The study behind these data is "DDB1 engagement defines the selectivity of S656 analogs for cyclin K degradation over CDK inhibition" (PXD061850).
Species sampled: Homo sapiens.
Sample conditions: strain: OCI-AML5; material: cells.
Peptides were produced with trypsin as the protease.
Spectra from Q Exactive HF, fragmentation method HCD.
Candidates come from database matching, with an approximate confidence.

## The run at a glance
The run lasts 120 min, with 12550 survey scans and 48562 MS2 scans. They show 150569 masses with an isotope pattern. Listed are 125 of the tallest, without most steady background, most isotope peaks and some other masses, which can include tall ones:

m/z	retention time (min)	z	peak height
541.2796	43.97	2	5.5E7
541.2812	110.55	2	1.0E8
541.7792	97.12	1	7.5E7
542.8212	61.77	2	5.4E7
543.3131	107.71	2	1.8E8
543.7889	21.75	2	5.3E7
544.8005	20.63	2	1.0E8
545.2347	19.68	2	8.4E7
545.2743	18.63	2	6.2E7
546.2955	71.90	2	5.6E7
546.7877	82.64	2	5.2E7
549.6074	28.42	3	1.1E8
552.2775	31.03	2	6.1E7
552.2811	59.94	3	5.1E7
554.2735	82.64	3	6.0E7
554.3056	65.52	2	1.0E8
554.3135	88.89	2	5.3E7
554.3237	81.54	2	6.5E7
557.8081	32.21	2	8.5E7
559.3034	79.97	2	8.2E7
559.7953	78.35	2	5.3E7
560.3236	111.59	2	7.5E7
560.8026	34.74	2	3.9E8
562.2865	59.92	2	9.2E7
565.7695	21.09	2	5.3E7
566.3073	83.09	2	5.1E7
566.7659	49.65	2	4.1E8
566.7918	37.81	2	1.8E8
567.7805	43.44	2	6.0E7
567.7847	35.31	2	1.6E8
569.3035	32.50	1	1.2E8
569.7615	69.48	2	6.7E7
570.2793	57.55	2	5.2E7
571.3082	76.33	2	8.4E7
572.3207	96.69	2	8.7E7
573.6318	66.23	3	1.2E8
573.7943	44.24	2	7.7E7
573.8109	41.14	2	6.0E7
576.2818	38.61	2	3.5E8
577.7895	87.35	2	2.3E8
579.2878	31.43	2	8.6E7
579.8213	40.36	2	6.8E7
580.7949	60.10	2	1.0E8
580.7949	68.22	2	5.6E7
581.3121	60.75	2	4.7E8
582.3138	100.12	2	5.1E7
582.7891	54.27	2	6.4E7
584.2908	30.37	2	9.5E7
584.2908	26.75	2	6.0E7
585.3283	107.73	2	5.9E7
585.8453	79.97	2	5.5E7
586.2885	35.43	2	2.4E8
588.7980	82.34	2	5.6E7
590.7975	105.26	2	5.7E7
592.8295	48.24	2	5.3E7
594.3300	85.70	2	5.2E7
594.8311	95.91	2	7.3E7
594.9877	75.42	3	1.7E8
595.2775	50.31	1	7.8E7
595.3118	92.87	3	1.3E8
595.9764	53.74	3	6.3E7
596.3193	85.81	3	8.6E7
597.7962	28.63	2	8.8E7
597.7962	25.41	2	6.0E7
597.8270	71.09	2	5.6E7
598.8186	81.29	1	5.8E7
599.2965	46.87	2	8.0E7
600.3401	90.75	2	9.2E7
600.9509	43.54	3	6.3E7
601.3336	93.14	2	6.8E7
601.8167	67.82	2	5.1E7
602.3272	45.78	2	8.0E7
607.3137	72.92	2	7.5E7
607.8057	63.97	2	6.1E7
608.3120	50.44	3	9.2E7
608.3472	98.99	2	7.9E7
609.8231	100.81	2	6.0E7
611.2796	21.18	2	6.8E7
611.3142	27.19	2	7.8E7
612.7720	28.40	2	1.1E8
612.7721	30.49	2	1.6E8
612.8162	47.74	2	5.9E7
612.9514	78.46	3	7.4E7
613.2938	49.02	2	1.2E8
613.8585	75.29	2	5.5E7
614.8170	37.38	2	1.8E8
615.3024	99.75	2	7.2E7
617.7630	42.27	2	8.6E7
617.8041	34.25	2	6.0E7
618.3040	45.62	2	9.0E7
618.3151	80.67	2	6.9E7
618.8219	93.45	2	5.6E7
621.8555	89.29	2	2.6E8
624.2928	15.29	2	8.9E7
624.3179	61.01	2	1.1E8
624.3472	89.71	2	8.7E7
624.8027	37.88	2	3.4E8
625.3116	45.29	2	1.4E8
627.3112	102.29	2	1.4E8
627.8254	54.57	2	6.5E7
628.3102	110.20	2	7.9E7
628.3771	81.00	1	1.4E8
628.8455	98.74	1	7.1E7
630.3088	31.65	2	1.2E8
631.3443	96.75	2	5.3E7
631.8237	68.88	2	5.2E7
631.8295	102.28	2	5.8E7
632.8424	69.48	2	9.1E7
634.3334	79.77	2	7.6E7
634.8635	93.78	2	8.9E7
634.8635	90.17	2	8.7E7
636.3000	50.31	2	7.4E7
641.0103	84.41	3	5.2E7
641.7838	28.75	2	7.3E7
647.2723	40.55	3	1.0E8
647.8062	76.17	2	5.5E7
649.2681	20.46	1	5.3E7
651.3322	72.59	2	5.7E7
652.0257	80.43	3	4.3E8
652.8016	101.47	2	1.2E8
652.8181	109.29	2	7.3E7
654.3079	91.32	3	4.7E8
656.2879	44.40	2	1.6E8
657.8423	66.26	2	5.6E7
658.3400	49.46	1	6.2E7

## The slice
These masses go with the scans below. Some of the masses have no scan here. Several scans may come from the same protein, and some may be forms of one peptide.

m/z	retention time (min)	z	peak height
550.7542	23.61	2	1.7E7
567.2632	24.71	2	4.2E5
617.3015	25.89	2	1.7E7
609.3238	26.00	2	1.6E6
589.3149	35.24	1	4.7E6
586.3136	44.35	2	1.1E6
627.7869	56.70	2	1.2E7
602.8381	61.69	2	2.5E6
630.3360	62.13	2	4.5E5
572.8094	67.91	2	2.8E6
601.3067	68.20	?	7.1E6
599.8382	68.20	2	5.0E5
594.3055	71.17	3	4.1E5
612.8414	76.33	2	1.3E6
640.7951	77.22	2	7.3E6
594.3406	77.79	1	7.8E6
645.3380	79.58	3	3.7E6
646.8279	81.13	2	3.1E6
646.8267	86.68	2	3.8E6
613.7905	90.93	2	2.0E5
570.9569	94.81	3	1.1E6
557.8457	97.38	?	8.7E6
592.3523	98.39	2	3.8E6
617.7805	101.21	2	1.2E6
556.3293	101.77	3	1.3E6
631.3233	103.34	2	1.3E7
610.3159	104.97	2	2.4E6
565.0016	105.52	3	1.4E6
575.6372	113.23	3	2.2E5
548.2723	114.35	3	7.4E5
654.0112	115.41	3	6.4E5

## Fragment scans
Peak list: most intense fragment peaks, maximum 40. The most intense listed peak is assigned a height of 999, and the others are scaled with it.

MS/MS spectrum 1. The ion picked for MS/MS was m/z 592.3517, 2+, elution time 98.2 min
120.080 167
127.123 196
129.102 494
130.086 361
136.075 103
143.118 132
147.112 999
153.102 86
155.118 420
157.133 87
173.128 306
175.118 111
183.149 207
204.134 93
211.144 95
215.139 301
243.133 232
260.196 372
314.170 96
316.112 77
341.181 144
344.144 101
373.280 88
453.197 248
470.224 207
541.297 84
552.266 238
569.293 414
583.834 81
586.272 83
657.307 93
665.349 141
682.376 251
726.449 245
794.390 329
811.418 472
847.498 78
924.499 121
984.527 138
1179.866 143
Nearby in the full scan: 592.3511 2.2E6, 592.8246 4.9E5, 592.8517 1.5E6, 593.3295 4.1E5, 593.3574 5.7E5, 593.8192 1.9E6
Matched peaks: 147.112 is y1 +K, 260.196 is y2 +L, 373.280 is y3 +I, 155.118 is b1 +(+26.02)-K, 341.181 is b3 +AD, 470.224 is b4 +E, 569.293 is b5 +V, 682.376 is b6 +L, 811.418 is b7 +E, 924.499 is b8 +I, 129.102 is y1-18, 130.086 is y1-17, 453.197 is b4-17, 552.266 is b5-17, 665.349 is b6-17, 794.390 is b7-17, 127.123 is a1, 541.297 is a5, 583.834 is precursor-17^2, 215.139 is int LE-28, 243.133 is int LE, 316.112 is int ADE, 344.144 is int DEV
Top hit: (+26.02)-KADEVLEILK
Confidence: probable, 85%
From: U5 small nuclear ribonucleoprotein 200 kDa helicase (SNRNP200, O75643)

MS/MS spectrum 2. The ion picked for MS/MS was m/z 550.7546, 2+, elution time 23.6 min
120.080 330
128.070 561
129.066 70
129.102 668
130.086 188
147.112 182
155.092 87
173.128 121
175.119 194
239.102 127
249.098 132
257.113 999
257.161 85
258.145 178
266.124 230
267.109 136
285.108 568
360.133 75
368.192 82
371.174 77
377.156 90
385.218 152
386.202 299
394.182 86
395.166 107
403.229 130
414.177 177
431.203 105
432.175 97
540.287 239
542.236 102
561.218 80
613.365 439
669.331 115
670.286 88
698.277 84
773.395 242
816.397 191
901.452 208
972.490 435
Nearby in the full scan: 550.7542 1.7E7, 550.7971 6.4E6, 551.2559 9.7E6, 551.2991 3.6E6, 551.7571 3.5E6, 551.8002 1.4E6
Matched peaks: 147.112 is y1 +K, 403.229 is y3 +QQ, 540.287 is y4 +H, 669.331 is y5 +E, 816.397 is y6 +F, 285.108 is b2 +(+26.02)-EE, 432.175 is b3 +F, 561.218 is b4 +E, 698.277 is b5 +H, 129.102 is y1-18, 130.086 is y1-17, 257.161 is y2-18, 258.145 is y2-17, 385.218 is y3-18, 386.202 is y3-17, 128.070 is a1, 257.113 is a2, 670.286 is a5, 542.236 is precursor-17^2, 249.098 is int EH-18, 266.124 is int HQ, 267.109 is int EH, 377.156 is int EHQ-18, 394.182 is int HQQ, 395.166 is int EHQ, 414.177 is int FEH, 120.080 is F immonium
Top hit: (+26.02)-EEFEHQQK
Confidence: probable, 90%
From: Heat shock cognate 71 kDa protein (HSPA8, P11142)

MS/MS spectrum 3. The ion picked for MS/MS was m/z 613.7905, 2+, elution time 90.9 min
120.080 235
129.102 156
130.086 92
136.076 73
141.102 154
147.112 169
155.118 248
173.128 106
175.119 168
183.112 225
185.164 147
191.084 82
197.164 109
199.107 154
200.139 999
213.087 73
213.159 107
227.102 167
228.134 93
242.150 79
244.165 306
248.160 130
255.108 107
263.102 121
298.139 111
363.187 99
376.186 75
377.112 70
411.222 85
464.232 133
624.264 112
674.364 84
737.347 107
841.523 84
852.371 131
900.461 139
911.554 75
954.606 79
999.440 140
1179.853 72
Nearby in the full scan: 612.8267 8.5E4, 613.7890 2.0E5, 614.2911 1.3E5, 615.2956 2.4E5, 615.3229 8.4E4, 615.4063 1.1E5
Matched peaks: 147.112 is y1 +K, 248.160 is y2 +T, 363.187 is y3 +D, 464.232 is y4 +T, 624.264 is y5 +C(+57.02), 737.347 is y6 +L, 852.371 is y7 +D, 999.440 is y8 +F, 228.134 is b2 +NI, 129.102 is y1-18, 130.086 is y1-17, 200.139 is a2, 263.102 is int FD, 376.186 is int IFD, 377.112 is int C(+57.02)TD, 120.080 is F immonium
Top hit: NIFDLC(+57.02)TDTK
Confidence: confident, 99%
From: DDB1- and CUL4-associated factor 1 (DCAF1, Q9Y4B6)

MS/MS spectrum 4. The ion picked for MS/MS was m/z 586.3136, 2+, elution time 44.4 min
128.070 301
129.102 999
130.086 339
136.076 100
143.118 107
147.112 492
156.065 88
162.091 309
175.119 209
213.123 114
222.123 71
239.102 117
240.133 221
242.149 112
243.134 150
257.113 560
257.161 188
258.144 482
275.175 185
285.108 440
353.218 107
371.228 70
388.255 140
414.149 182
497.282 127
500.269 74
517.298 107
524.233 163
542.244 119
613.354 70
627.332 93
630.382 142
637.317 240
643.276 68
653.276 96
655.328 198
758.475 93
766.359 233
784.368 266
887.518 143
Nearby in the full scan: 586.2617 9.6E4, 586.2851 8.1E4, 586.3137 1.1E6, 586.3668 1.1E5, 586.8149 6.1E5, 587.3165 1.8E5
Matched peaks: 147.112 is y1 +K, 388.255 is y3 +LQ, 517.298 is y4 +E, 630.382 is y5 +L, 758.475 is y6 +K, 887.518 is y7 +E, 156.065 is b1 +(+26.02)-E, 285.108 is b2 +E, 414.149 is b3 +E, 542.244 is b4 +K, 655.328 is b5 +L, 784.368 is b6 +E, 129.102 is y1-18, 130.086 is y1-17, 257.161 is y2-18, 258.144 is y2-17, 371.228 is y3-17, 500.269 is y4-17, 613.354 is y5-17, 524.233 is b4-18, 637.317 is b5-18, 766.359 is b6-18, 128.070 is a1, 257.113 is a2, 627.332 is a5, 242.149 is int LQ, 243.134 is int LE
Top hit: (+26.02)-EEEKLELQK
Confidence: probable, 90%
From: U5 small nuclear ribonucleoprotein 200 kDa helicase (SNRNP200, O75643)

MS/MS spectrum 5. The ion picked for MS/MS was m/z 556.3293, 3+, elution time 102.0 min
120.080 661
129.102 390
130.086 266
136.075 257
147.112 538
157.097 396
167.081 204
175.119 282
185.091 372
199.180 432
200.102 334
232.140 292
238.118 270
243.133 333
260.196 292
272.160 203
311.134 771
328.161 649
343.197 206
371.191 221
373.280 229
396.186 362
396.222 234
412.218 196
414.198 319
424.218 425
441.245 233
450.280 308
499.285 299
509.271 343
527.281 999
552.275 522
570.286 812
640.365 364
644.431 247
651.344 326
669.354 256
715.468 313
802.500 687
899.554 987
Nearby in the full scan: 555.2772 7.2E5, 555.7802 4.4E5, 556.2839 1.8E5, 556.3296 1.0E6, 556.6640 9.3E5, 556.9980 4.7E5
Matched peaks: 147.112 is y1 +K, 260.196 is y2 +I, 373.280 is y3 +I, 644.431 is y6 +SAL, 715.468 is y7 +A, 802.500 is y8 +S, 899.554 is y9 +P, 450.280 is y9^2, 200.102 is b2 +QA, 328.161 is b3 +Q, 441.245 is b4 +I, 570.286 is b5 +E, 669.354 is b6 +V, 129.102 is y1-18, 130.086 is y1-17, 311.134 is b3-17, 424.218 is b4-17, 552.275 is b5-18, 651.344 is b6-18, 157.097 is int PS-28, 167.081 is int PS-18, 185.091 is int PS, 243.133 is int IE, 272.160 is int SAL, 343.197 is int ASAL, 371.191 is int QIE, 414.198 is int PSASA, 527.281 is int PSASAL
Top hit: QAQIEVVPSASALIIK
Confidence: confident, 99%
From: Large ribosomal subunit protein uL11 (RPL12, P30050)

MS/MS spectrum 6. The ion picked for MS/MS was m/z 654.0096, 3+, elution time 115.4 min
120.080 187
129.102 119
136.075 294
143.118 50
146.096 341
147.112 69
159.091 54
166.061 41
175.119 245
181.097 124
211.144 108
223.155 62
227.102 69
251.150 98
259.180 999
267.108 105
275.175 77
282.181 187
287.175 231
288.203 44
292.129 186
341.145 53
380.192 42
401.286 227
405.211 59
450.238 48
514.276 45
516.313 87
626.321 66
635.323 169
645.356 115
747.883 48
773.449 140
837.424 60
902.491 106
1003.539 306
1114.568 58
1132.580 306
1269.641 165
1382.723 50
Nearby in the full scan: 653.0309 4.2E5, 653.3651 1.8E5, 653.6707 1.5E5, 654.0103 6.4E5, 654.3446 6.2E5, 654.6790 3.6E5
Matched peaks: 175.119 is y1 +R, 288.203 is y2 +I, 401.286 is y3 +L, 516.313 is y4 +D, 645.356 is y5 +E, 773.449 is y6 +K, 902.491 is y7 +E, 1003.539 is y8 +T, 1132.580 is y9 +E, 1269.641 is y10 +H, 635.323 is y10^2, 1382.723 is y11 +L, 837.424 is y13^2 +YQ, 287.175 is b2 +(+26.02)-FL, 450.238 is b3 +Y, 1114.568 is y9-18, 626.321 is y10-18^2, 146.096 is a1, 259.180 is a2, 223.155 is int LH-28, 251.150 is int LH, 267.108 is int HE, 292.129 is int YQ, 380.192 is int LHE, 405.211 is int LYQ, 120.080 is F immonium, 136.075 is Y immonium
Top hit: (+26.02)-FLYQLHETEKEDLIR
Confidence: probable, 85%
From: U5 small nuclear ribonucleoprotein 200 kDa helicase (SNRNP200, O75643)

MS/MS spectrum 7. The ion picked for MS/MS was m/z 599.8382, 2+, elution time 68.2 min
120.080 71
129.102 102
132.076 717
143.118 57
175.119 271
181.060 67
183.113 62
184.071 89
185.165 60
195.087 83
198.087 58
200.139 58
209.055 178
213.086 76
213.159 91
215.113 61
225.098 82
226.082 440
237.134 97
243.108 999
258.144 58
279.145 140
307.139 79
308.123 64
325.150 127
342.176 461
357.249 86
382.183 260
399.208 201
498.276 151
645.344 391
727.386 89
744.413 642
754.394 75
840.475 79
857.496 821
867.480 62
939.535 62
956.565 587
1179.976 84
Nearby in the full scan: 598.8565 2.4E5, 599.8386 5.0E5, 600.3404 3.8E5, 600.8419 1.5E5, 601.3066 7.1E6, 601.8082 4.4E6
Matched peaks: 175.119 is y1 +R, 399.208 is y3 +HS, 498.276 is y4 +V, 645.344 is y5 +F, 744.413 is y6 +V, 857.496 is y7 +L, 956.565 is y8 +V, 243.108 is b2 +NQ, 342.176 is b3 +V, 382.183 is y3-17, 727.386 is y6-17, 840.475 is y7-17, 939.535 is y8-17, 225.098 is b2-18, 226.082 is b2-17, 325.150 is b3-17, 215.113 is a2, 185.165 is int VL-28, 213.159 is int VL, 237.134 is int VH, 120.080 is F immonium
Top hit: NQVLVFVHSR
Confidence: confident, 99%
From: U5 small nuclear ribonucleoprotein 200 kDa helicase (SNRNP200, O75643)

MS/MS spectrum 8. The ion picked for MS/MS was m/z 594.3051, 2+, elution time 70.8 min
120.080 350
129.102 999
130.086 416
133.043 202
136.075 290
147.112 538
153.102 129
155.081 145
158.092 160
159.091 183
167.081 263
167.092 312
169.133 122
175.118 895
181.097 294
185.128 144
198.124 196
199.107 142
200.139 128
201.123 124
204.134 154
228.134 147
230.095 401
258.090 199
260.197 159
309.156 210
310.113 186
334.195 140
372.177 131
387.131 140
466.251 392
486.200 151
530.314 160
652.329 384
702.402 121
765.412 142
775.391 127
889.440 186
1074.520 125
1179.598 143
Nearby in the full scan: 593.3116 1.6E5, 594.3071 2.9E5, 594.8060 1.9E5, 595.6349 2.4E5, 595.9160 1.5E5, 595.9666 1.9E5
Matched peaks: 147.112 is y1 +K, 260.197 is y2 +I, 702.402 is y6, 258.090 is b2 +(+26.02)-AC(+57.02), 387.131 is b3 +E, 486.200 is b4 +V, 129.102 is y1-18, 130.086 is y1-17, 230.095 is a2, 372.177 is int LEE, 133.043 is C(cam) immonium
Top hit: (+26.02)-AC(+57.02)EVALEEIK
Confidence: probable, 90%
From: Brefeldin A-inhibited guanine nucleotide-exchange protein 1 (ARFGEF1, Q9Y6D6)

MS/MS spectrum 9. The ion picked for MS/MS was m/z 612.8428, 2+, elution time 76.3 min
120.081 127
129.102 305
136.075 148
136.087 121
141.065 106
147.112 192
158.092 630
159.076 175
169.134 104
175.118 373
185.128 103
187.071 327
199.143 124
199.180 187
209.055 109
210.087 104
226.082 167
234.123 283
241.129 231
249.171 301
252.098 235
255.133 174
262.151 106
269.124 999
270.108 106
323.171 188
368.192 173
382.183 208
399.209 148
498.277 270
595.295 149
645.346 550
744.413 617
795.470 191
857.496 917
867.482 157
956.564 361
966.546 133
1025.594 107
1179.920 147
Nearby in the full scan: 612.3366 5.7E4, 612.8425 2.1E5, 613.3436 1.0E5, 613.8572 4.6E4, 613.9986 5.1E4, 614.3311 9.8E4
Against scan 7, the neutral mass is about 26.01 Da heavier. The peaks in common include scan 7's y1, y3, y4, y5, y6, y7 and y8. Moved by the same mass: that scan's b2 to 269.124, b3 to 368.192.
Matched peaks: 175.118 is y1 +R, 262.151 is y2 +S, 399.209 is y3 +H, 498.277 is y4 +V, 645.346 is y5 +F, 744.413 is y6 +V, 857.496 is y7 +L, 956.564 is y8 +V, 141.065 is b1 +(+26.02)-N, 269.124 is b2 +Q, 368.192 is b3 +V, 158.092 is y1-17, 382.183 is y3-17, 252.098 is b2-17, 241.129 is a2, 120.081 is F immonium
Top hit: (+26.02)-NQVLVFVHSR
Confidence: probable, 90%
From: U5 small nuclear ribonucleoprotein 200 kDa helicase (SNRNP200, O75643)

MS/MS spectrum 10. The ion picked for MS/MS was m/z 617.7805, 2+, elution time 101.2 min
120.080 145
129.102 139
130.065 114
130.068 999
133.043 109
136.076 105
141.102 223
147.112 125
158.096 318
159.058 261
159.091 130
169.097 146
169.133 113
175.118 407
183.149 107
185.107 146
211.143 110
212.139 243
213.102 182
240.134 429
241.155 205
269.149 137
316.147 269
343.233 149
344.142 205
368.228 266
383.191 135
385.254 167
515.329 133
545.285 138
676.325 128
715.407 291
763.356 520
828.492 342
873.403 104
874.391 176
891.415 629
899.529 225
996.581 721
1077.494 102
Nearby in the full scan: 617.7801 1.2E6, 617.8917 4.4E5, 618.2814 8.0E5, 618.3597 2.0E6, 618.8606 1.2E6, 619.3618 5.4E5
Matched peaks: 175.118 is y1 +R, 385.254 is y3 +PL, 545.285 is y4 +C(+57.02), 676.325 is y5 +M, 763.356 is y6 +S, 891.415 is y7 +Q, 1077.494 is y8 +W, 344.142 is b2 +(+26.02)-MW, 368.228 is y3-17, 873.403 is y7-18, 874.391 is y7-17, 130.068 is a1, 316.147 is a2, 183.149 is int PL-28, 211.143 is int PL, 133.043 is C(cam) immonium, 159.091 is W immonium
Top hit: (+26.02)-MWQSMC(+57.02)PLR
Confidence: likely, 80%
From: U5 small nuclear ribonucleoprotein 200 kDa helicase (SNRNP200, O75643), if the peptide is right

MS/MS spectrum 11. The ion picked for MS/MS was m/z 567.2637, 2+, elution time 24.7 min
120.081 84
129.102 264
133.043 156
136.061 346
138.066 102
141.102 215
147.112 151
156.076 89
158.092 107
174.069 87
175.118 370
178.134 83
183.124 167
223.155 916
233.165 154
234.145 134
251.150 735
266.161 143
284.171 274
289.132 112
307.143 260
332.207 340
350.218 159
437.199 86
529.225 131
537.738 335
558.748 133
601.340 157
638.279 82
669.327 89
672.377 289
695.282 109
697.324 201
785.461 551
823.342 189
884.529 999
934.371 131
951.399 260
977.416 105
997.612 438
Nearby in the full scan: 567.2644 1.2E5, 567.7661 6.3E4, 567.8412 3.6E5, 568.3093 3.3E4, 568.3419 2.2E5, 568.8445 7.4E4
Matched peaks: 175.118 is y1 +R, 437.199 is y3 +MM, 695.282 is y5 +EE, 823.342 is y6 +Q, 951.399 is y7 +Q, 183.124 is b1 +(+26.02)-R, 697.324 is b5, 158.092 is y1-17, 289.132 is y2-17, 934.371 is y7-17, 669.327 is a5, 558.748 is precursor-17^2
Top hit: (+26.02)-RQQEEMMR
Confidence: probable, 85%
From: Non-POU domain-containing octamer-binding protein (NONO, Q15233)

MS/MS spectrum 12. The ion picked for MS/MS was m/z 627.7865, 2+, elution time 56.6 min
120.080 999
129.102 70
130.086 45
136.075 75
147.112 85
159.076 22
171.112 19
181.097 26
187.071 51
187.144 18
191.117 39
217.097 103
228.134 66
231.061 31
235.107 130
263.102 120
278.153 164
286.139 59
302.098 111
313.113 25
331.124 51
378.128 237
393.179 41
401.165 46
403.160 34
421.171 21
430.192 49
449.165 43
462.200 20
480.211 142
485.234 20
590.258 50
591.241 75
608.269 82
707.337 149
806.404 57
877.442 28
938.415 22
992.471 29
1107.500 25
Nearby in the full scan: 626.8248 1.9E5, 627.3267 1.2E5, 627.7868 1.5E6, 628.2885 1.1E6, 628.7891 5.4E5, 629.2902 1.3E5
Matched peaks: 147.112 is y1 +K, 278.153 is y2 +M, 393.179 is y3 +D, 480.211 is y4 +S, 608.269 is y5 +Q, 707.337 is y6 +V, 806.404 is y7 +V, 877.442 is y8 +A, 992.471 is y9 +D, 1107.500 is y10 +D, 263.102 is b2 +FD, 378.128 is b3 +D, 449.165 is b4 +A, 129.102 is y1-18, 130.086 is y1-17, 462.200 is y4-18, 590.258 is y5-18, 591.241 is y5-17, 235.107 is a2, 421.171 is a4, 159.076 is int DA-28, 171.112 is int AV, 187.071 is int DA, 228.134 is int VQ, 231.061 is int DD, 286.139 is int DAV, 302.098 is int DDA, 313.113 is int QSD-18, 331.124 is int QSD, 401.165 is int DDAV, 430.192 is int VQSD, 120.080 is F immonium
Top hit: FDDAVVQSDMK
Confidence: confident, 99%
From: Heat shock cognate 71 kDa protein (HSPA8, P11142)

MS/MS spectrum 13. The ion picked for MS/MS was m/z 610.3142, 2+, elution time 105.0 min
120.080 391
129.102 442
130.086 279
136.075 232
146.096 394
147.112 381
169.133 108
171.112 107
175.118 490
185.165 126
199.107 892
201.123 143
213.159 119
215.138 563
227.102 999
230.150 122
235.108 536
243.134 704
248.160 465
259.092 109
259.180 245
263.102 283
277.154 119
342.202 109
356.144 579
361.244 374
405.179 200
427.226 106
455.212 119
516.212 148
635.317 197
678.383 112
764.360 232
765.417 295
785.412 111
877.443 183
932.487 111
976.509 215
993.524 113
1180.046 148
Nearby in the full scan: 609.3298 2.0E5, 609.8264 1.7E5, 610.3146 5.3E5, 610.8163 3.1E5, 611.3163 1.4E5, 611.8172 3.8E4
Matched peaks: 147.112 is y1 +K, 248.160 is y2 +T, 361.244 is y3 +L, 678.383 is y6 +SMV, 765.417 is y7 +S, 993.524 is y9 +EV, 227.102 is b2 +PE, 356.144 is b3 +E, 455.212 is b4 +V, 129.102 is y1-18, 130.086 is y1-17, 230.150 is y2-18, 199.107 is a2, 185.165 is int VL-28, 213.159 is int VL, 215.138 is int LT, 259.092 is int EE, 405.179 is int VSSM
Top hit: PEEVSSMVLTK
Confidence: confident, 99%
From: Heat shock cognate 71 kDa protein (HSPA8, P11142)

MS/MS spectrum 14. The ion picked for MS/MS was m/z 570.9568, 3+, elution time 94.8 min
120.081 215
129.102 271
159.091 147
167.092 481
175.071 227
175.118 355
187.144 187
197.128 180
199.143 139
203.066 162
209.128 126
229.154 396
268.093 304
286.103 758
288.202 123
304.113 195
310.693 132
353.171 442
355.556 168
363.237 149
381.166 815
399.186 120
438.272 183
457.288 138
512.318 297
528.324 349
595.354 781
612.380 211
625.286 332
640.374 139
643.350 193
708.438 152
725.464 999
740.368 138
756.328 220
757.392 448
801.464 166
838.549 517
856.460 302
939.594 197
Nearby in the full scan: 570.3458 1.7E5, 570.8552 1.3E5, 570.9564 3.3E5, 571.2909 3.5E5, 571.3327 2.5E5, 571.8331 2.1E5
Matched peaks: 457.288 is y4, 528.324 is y5 +A, 643.350 is y6 +D, 757.392 is y7 +N, 856.460 is y8 +V, 381.166 is b2 +H(+57.02)W, 625.286 is b4 +PF, 756.328 is b5 +M, 129.102 is y1-18, 740.368 is y7-17, 167.092 is a1, 353.171 is a2, 120.081 is F immonium, 159.091 is W immonium
Top hit: H(+57.02)WPFMVVNDAGRPK
Confidence: possible, 55%
Competing matches: (+57.02)-HWPFMVVNDAGRPK, unlikely, 15%
The site of the modification is ambiguous.
From: Heat shock cognate 71 kDa protein (HSPA8, P11142), if the peptide is right

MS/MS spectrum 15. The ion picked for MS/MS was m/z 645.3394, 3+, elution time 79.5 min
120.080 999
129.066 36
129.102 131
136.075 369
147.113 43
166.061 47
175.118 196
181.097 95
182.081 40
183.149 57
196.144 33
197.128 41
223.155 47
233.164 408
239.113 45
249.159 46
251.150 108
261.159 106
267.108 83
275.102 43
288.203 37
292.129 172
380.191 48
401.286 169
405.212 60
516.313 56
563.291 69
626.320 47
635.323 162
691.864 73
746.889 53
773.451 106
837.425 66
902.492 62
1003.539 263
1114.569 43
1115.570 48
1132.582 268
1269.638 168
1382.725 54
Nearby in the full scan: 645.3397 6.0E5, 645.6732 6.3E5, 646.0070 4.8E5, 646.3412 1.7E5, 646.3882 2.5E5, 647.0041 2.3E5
Compared with scan 6, the neutral mass is about 26.01 Da lighter. The peaks in common include scan 6's y6, y7, y8, y9, y10, y10^2, y11 and y13^2. Shifted by that mass: scan 6's b2 to 261.159.
Matched peaks: 175.118 is y1 +R, 288.203 is y2 +I, 401.286 is y3 +L, 516.313 is y4 +D, 773.451 is y6 +KE, 902.492 is y7 +E, 1003.539 is y8 +T, 1132.582 is y9 +E, 1269.638 is y10 +H, 635.323 is y10^2, 1382.725 is y11 +L, 691.864 is y11^2, 837.425 is y13^2 +YQ, 261.159 is b2 +FL, 1114.569 is y9-18, 626.320 is y10-18^2, 746.889 is y12-18^2, 233.164 is a2, 223.155 is int LH-28, 239.113 is int HE-28, 251.150 is int LH, 267.108 is int HE, 292.129 is int YQ, 380.191 is int LHE, 405.212 is int LYQ, 120.080 is F immonium, 136.075 is Y immonium, 1115.570 is y9-18 M+1
Top hit: FLYQLHETEKEDLIR
Confidence: confident, 99%
From: U5 small nuclear ribonucleoprotein 200 kDa helicase (SNRNP200, O75643)

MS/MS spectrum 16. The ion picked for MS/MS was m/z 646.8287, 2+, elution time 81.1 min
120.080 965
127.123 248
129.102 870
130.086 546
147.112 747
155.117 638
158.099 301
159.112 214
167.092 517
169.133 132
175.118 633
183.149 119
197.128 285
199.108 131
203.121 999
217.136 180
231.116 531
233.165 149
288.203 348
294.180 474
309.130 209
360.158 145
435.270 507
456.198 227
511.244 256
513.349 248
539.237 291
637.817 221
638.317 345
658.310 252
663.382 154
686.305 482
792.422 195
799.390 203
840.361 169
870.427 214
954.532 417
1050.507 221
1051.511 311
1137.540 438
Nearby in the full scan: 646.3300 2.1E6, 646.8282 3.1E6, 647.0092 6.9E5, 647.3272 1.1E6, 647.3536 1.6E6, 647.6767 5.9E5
Matched peaks: 147.112 is y1 +K, 294.180 is y2 +F, 231.116 is b2 +MV, 539.237 is b4 +NH(+57.02), 686.305 is b5 +F, 799.390 is b6 +I, 870.427 is b7 +A, 129.102 is y1-18, 130.086 is y1-17, 203.121 is a2, 511.244 is a4, 658.310 is a5, 637.817 is precursor-18^2, 638.317 is precursor-17^2, 309.130 is int NH(+57.02), 456.198 is int NH(+57.02)F, 120.080 is F immonium
Top hit: MVNH(+57.02)FIAEFK
Confidence: likely, 70%
From: Heat shock cognate 71 kDa protein (HSPA8, P11142), if the peptide is right

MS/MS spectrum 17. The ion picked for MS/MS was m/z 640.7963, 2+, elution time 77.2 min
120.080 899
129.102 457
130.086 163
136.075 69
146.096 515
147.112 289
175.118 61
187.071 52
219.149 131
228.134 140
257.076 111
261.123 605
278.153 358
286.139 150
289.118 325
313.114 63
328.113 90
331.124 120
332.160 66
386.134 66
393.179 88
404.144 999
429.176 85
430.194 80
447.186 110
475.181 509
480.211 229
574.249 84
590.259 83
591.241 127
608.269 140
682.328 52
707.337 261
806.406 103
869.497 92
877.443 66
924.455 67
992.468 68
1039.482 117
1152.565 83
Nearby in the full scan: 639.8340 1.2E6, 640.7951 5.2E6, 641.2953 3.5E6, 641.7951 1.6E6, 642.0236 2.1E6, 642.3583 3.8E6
Compared with scan 12, this peptide measures about 26.02 Da heavier. Shared peaks include scan 12's y2, y3, y4, y5, y6, y7, y8 and y9. Moved by the same mass: scan 12's b2 to 289.118, b3 to 404.144, b4 to 475.181.
Matched peaks: 147.112 is y1 +K, 278.153 is y2 +M, 393.179 is y3 +D, 480.211 is y4 +S, 608.269 is y5 +Q, 707.337 is y6 +V, 806.406 is y7 +V, 877.443 is y8 +A, 992.468 is y9 +D, 289.118 is b2 +(+26.02)-FD, 404.144 is b3 +D, 475.181 is b4 +A, 574.249 is b5 +V, 129.102 is y1-18, 130.086 is y1-17, 590.259 is y5-18, 591.241 is y5-17, 386.134 is b3-18, 146.096 is a1, 261.123 is a2, 447.186 is a4, 187.071 is int DA, 228.134 is int VQ, 286.139 is int DAV, 313.114 is int QSD-18, 331.124 is int QSD, 430.194 is int VQSD, 120.080 is F immonium
Top hit: (+26.02)-FDDAVVQSDMK
Confidence: probable, 90%
From: Heat shock cognate 71 kDa protein (HSPA8, P11142)

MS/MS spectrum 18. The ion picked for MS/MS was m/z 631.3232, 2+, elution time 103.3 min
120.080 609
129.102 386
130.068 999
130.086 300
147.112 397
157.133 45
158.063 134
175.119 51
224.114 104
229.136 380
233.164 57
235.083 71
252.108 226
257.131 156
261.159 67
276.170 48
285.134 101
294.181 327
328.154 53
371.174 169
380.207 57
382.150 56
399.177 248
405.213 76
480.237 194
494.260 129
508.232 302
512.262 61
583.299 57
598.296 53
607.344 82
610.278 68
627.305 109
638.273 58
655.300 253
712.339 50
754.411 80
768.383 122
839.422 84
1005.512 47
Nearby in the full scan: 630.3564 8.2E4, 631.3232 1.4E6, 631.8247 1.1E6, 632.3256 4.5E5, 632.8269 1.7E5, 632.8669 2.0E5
Matched peaks: 147.112 is y1 +K, 294.181 is y2 +F, 494.260 is y4 +AE, 607.344 is y5 +I, 754.411 is y6 +F, 1005.512 is y8 +NH, 158.063 is b1 +(+26.02)-M, 257.131 is b2 +V, 371.174 is b3 +N, 508.232 is b4 +H, 655.300 is b5 +F, 328.154 is b5^2, 768.383 is b6 +I, 839.422 is b7 +A, 129.102 is y1-18, 130.086 is y1-17, 276.170 is y2-18, 405.213 is y3-18, 638.273 is b5-17, 130.068 is a1, 229.136 is a2, 480.237 is a4, 627.305 is a5, 224.114 is int NH-28, 233.164 is int FI-28, 252.108 is int NH, 261.159 is int FI, 285.134 is int HF, 399.177 is int NHF, 512.262 is int NHFI, 120.080 is F immonium
Top hit: (+26.02)-MVNHFIAEFK
Confidence: probable, 90%
From: Heat shock cognate 71 kDa protein (HSPA8, P11142)

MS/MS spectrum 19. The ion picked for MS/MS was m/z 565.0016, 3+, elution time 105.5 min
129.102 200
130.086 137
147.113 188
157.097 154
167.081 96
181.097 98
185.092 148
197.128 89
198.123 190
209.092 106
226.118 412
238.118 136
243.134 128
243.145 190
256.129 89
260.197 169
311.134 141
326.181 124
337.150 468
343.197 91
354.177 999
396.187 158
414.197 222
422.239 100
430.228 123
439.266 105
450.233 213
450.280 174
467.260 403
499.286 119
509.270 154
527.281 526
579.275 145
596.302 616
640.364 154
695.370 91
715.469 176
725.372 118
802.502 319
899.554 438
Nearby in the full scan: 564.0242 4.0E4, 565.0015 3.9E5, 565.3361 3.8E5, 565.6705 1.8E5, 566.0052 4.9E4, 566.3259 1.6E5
Compared with scan 5, the neutral mass is about 26.02 Da heavier. Shared peaks include that scan's y1, y2, y7, y8, y9 and y9^2. Moved by the same mass: scan 5's b2 to 226.118, b3 to 354.177, b4 to 467.260, b5 to 596.302, b6 to 695.370.
Matched peaks: 147.113 is y1 +K, 260.197 is y2 +I, 715.469 is y7, 802.502 is y8 +S, 899.554 is y9 +P, 450.280 is y9^2, 226.118 is b2 +(+26.02)-QA, 354.177 is b3 +Q, 467.260 is b4 +I, 596.302 is b5 +E, 695.370 is b6 +V, 129.102 is y1-18, 130.086 is y1-17, 209.092 is b2-17, 337.150 is b3-17, 450.233 is b4-17, 579.275 is b5-17, 198.123 is a2, 326.181 is a3, 439.266 is a4, 157.097 is int PS-28, 167.081 is int PS-18, 185.092 is int PS, 197.128 is int VP, 238.118 is int PSA-18, 243.134 is int IE, 256.129 is int PSA, 343.197 is int ASAL, 414.197 is int PSASA, 527.281 is int PSASAL
Top hit: (+26.02)-QAQIEVVPSASALIIK
Confidence: probable, 90%
From: Large ribosomal subunit protein uL11 (RPL12, P30050)

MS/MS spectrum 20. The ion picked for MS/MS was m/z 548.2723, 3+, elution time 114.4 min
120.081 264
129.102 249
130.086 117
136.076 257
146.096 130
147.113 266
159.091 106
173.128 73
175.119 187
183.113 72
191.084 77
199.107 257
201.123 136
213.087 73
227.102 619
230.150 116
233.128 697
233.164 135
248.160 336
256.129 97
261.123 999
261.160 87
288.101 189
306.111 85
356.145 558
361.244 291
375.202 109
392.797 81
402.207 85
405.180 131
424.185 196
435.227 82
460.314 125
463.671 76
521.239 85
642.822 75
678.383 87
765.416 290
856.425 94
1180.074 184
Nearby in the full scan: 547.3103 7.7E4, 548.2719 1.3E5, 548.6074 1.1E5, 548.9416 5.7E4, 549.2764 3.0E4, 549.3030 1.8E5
Compared with scan 13, the neutral mass is about 423.18 Da heavier. Shared peaks include that scan's y1, y2, y3, y6 and y7.
Matched peaks: 147.113 is y1 +K, 248.160 is y2 +T, 361.244 is y3 +L, 460.314 is y4 +V, 678.383 is y6 +SM, 765.416 is y7 +S, 261.123 is b2 +(+26.02)-SF, 424.185 is b3 +Y, 521.239 is b4 +P, 129.102 is y1-18, 130.086 is y1-17, 230.150 is y2-18, 233.128 is a2, 199.107 is int PE-28, 227.102 is int PE, 288.101 is int SSM-18, 306.111 is int SSM, 356.145 is int PEE, 405.180 is int VSSM, 120.081 is F immonium, 136.076 is Y immonium
Top hit: (+26.02)-SFYPEEVSSMVLTK
Confidence: probable, 85%
From: Heat shock cognate 71 kDa protein (HSPA8, P11142)

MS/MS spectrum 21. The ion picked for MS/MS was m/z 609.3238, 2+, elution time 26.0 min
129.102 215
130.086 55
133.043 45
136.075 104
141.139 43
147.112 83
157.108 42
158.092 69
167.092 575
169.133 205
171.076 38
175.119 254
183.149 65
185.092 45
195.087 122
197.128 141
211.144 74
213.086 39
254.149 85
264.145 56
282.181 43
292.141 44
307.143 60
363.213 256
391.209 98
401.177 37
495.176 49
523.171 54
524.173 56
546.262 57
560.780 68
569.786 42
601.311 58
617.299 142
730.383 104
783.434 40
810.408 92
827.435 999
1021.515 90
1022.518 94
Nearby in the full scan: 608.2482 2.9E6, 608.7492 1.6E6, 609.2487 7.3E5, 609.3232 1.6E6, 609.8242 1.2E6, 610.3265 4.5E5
Matched peaks: 175.119 is y1 +R, 546.262 is y4 +QNE, 617.299 is y5 +A, 730.383 is y6 +L, 827.435 is y7 +P, 1021.515 is y9 +GH, 197.128 is b2 +(+26.02)-VA, 254.149 is b3 +G, 391.209 is b4 +H, 157.108 is y1-18, 158.092 is y1-17, 401.177 is y3-17, 810.408 is y7-17, 169.133 is a2, 363.213 is a4, 167.092 is int GH-28, 183.149 is int PL-28, 195.087 is int GH, 211.144 is int PL, 282.181 is int PLA, 292.141 is int GHP, 1022.518 is y9 M+1
Top hit: (+26.02)-VAGHPLAQNER
Confidence: probable, 85%
From: Sorting nexin-3 (SNX3, O60493)

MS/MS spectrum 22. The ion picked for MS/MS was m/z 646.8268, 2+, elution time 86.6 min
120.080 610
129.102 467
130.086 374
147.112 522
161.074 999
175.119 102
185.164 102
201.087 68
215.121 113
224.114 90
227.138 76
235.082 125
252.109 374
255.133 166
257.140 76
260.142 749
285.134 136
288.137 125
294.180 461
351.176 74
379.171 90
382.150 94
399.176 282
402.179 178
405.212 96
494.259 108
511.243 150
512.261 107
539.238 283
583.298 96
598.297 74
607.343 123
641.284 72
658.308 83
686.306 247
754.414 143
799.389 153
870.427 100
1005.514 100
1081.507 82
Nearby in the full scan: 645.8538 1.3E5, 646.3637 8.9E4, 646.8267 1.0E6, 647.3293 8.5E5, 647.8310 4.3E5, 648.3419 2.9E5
Compared with scan 18, the neutral mass is about 31.01 Da heavier. The peaks in common include that scan's y1, y2, y4, y5, y6 and y8. Moved by the same mass: scan 18's b2 to 288.137, b3 to 402.179, b4 to 539.238, b5 to 686.306, b6 to 799.389.
Matched peaks: 147.112 is y1 +K, 294.180 is y2 +F, 494.259 is y4 +AE, 607.343 is y5 +I, 754.414 is y6 +F, 1005.514 is y8 +NH, 288.137 is b2 +(+57.02)-MV, 402.179 is b3 +N, 539.238 is b4 +H, 686.306 is b5 +F, 799.389 is b6 +I, 870.427 is b7 +A, 129.102 is y1-18, 130.086 is y1-17, 405.212 is y3-18, 161.074 is a1, 260.142 is a2, 511.243 is a4, 658.308 is a5, 201.087 is int AE, 224.114 is int NH-28, 252.109 is int NH, 257.140 is int HF-28, 285.134 is int HF, 351.176 is int VNH, 399.176 is int NHF, 512.261 is int NHFI, 120.080 is F immonium
Top hit: (+57.02)-MVNHFIAEFK
Confidence: likely, 70%
From: Heat shock cognate 71 kDa protein (HSPA8, P11142), if the peptide is right

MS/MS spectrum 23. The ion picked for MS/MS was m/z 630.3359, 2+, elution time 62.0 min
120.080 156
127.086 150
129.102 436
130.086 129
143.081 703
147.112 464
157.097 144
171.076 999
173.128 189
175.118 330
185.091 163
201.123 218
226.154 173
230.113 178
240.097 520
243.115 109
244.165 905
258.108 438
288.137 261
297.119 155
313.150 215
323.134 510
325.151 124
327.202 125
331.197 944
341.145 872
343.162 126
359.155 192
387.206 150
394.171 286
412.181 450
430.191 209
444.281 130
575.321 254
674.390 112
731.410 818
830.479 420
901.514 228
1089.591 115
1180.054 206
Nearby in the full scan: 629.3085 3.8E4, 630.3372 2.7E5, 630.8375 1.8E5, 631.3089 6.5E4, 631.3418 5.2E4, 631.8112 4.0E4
Matched peaks: 147.112 is y1 +K, 244.165 is y2 +P, 331.197 is y3 +S, 444.281 is y4 +I, 575.321 is y5 +M, 674.390 is y6 +V, 731.410 is y7 +G, 830.479 is y8 +V, 901.514 is y9 +A, 1089.591 is y11 +ST, 171.076 is b2 +(+26.02)-SG, 258.108 is b3 +S, 359.155 is b4 +T, 430.191 is b5 +A, 129.102 is y1-18, 130.086 is y1-17, 226.154 is y2-18, 240.097 is b3-18, 341.145 is b4-18, 412.181 is b5-18, 143.081 is a2, 230.113 is a3, 157.097 is int VG, 173.128 is int IS-28, 185.091 is int SP, 201.123 is int IS, 288.137 is int GVM, 327.202 is int AVGV, 387.206 is int VGVM
Top hit: (+26.02)-SGSTAVGVMISPK
Confidence: probable, 90%
From: Protein phosphatase 1B (PPM1B, O75688)

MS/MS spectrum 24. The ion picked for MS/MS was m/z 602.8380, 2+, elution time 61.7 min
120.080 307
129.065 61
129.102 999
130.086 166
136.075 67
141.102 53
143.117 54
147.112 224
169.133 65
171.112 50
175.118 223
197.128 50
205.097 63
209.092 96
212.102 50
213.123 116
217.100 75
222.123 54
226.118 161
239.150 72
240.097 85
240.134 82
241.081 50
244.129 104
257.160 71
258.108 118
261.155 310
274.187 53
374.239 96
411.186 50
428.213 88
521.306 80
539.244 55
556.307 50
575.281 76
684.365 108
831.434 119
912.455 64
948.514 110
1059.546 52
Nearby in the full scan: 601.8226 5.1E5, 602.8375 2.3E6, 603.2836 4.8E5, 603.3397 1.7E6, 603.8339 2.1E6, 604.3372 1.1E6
Matched peaks: 147.112 is y1 +K, 261.155 is y2 +N, 374.239 is y3 +I, 521.306 is y4 +F, 948.514 is y8, 257.160 is b2 +KQ, 556.307 is b5 +GLE, 684.365 is b6 +Q, 831.434 is b7 +F, 129.102 is y1-18, 130.086 is y1-17, 244.129 is y2-17, 1059.546 is y9-17, 239.150 is b2-18, 240.134 is b2-17, 143.117 is int GL-28, 171.112 is int GL, 240.097 is int EQ-18, 258.108 is int EQ, 428.213 is int QGLE, 120.080 is F immonium
Top hit: KQGLEQFINK
Confidence: confident, 99%
From: Sorting nexin-3 (SNX3, O60493)

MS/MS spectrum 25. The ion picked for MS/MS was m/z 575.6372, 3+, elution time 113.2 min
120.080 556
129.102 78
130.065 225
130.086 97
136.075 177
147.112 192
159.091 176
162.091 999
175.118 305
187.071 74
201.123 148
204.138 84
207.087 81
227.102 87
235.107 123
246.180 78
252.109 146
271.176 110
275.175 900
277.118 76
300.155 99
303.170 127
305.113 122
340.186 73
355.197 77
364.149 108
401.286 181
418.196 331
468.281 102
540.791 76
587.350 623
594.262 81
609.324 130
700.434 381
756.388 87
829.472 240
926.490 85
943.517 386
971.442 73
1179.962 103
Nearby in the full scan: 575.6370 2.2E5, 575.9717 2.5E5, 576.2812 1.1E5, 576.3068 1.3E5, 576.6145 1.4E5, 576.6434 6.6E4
Matched peaks: 175.118 is y1 +R, 401.286 is y3 +LI, 587.350 is y5 +GE, 700.434 is y6 +I, 829.472 is y7 +E, 943.517 is y8 +N, 540.791 is y9^2 +H, 303.170 is b2 +(+26.02)-LY, 418.196 is b3 +D, 271.176 is y2-17, 926.490 is y8-17, 275.175 is a2, 187.071 is int GE, 252.109 is int NH, 300.155 is int EIG, 136.075 is Y immonium
Top hit: (+26.02)-LYDLNHNEIGELIR
Confidence: probable, 85%
From: U5 small nuclear ribonucleoprotein 200 kDa helicase (SNRNP200, O75643)

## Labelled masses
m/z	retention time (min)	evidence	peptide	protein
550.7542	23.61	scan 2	(+26.02)-EEFEHQQK	HSPA8
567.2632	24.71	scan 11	(+26.02)-RQQEEMMR	NONO
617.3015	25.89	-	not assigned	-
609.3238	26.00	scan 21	(+26.02)-VAGHPLAQNER	SNX3
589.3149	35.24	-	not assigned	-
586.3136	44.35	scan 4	(+26.02)-EEEKLELQK	SNRNP200
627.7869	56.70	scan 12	FDDAVVQSDMK	HSPA8
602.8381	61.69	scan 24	KQGLEQFINK	SNX3
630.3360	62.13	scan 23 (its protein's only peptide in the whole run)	(+26.02)-SGSTAVGVMISPK	PPM1B (rests on one peptide)
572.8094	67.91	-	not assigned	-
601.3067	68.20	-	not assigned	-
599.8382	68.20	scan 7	NQVLVFVHSR	SNRNP200
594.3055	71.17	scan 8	(+26.02)-AC(+57.02)EVALEEIK	ARFGEF1
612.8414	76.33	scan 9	(+26.02)-NQVLVFVHSR	SNRNP200
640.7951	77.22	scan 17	(+26.02)-FDDAVVQSDMK	HSPA8
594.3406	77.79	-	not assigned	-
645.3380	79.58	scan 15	FLYQLHETEKEDLIR	SNRNP200
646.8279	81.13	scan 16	MVNH(+57.02)FIAEFK (uncertain)	HSPA8, if the peptide is right
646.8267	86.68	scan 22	(+57.02)-MVNHFIAEFK (uncertain)	HSPA8, if the peptide is right
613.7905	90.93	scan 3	NIFDLC(+57.02)TDTK	DCAF1
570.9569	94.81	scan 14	H(+57.02)WPFMVVNDAGRPK (uncertain)	HSPA8, if the peptide is right
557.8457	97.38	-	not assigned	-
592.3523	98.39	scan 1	(+26.02)-KADEVLEILK	SNRNP200
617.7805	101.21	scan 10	(+26.02)-MWQSMC(+57.02)PLR (uncertain)	SNRNP200, if the peptide is right
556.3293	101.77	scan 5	QAQIEVVPSASALIIK	RPL12
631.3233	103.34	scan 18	(+26.02)-MVNHFIAEFK	HSPA8
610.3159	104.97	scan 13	PEEVSSMVLTK	HSPA8
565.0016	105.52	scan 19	(+26.02)-QAQIEVVPSASALIIK	RPL12
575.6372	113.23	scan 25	(+26.02)-LYDLNHNEIGELIR	SNRNP200
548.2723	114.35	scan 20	(+26.02)-SFYPEEVSSMVLTK	HSPA8
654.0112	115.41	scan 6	(+26.02)-FLYQLHETEKEDLIR	SNRNP200

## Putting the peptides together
- Scans 1, 4, 6, 7, 9, 15 and 25: 5 peptides of U5 small nuclear ribonucleoprotein 200 kDa helicase (SNRNP200, O75643). These scans cover residues 285-294, 359-373, 719-728, 1031-1039 and 1153-1166 of its 2136 residues. Scan 10 may belong here too.
- Scans 2, 12, 13, 17, 18 and 20: 5 peptides of Heat shock cognate 71 kDa protein (HSPA8, P11142). These scans cover residues 78-88, 113-126, 237-246 and 590-597 of its 646 residues. Scans 14, 16 and 22 may belong here too.
- Scans 21 and 24: 2 peptides of Sorting nexin-3 (SNX3, O60493). These scans cover residues 119-139 of its 162 residues.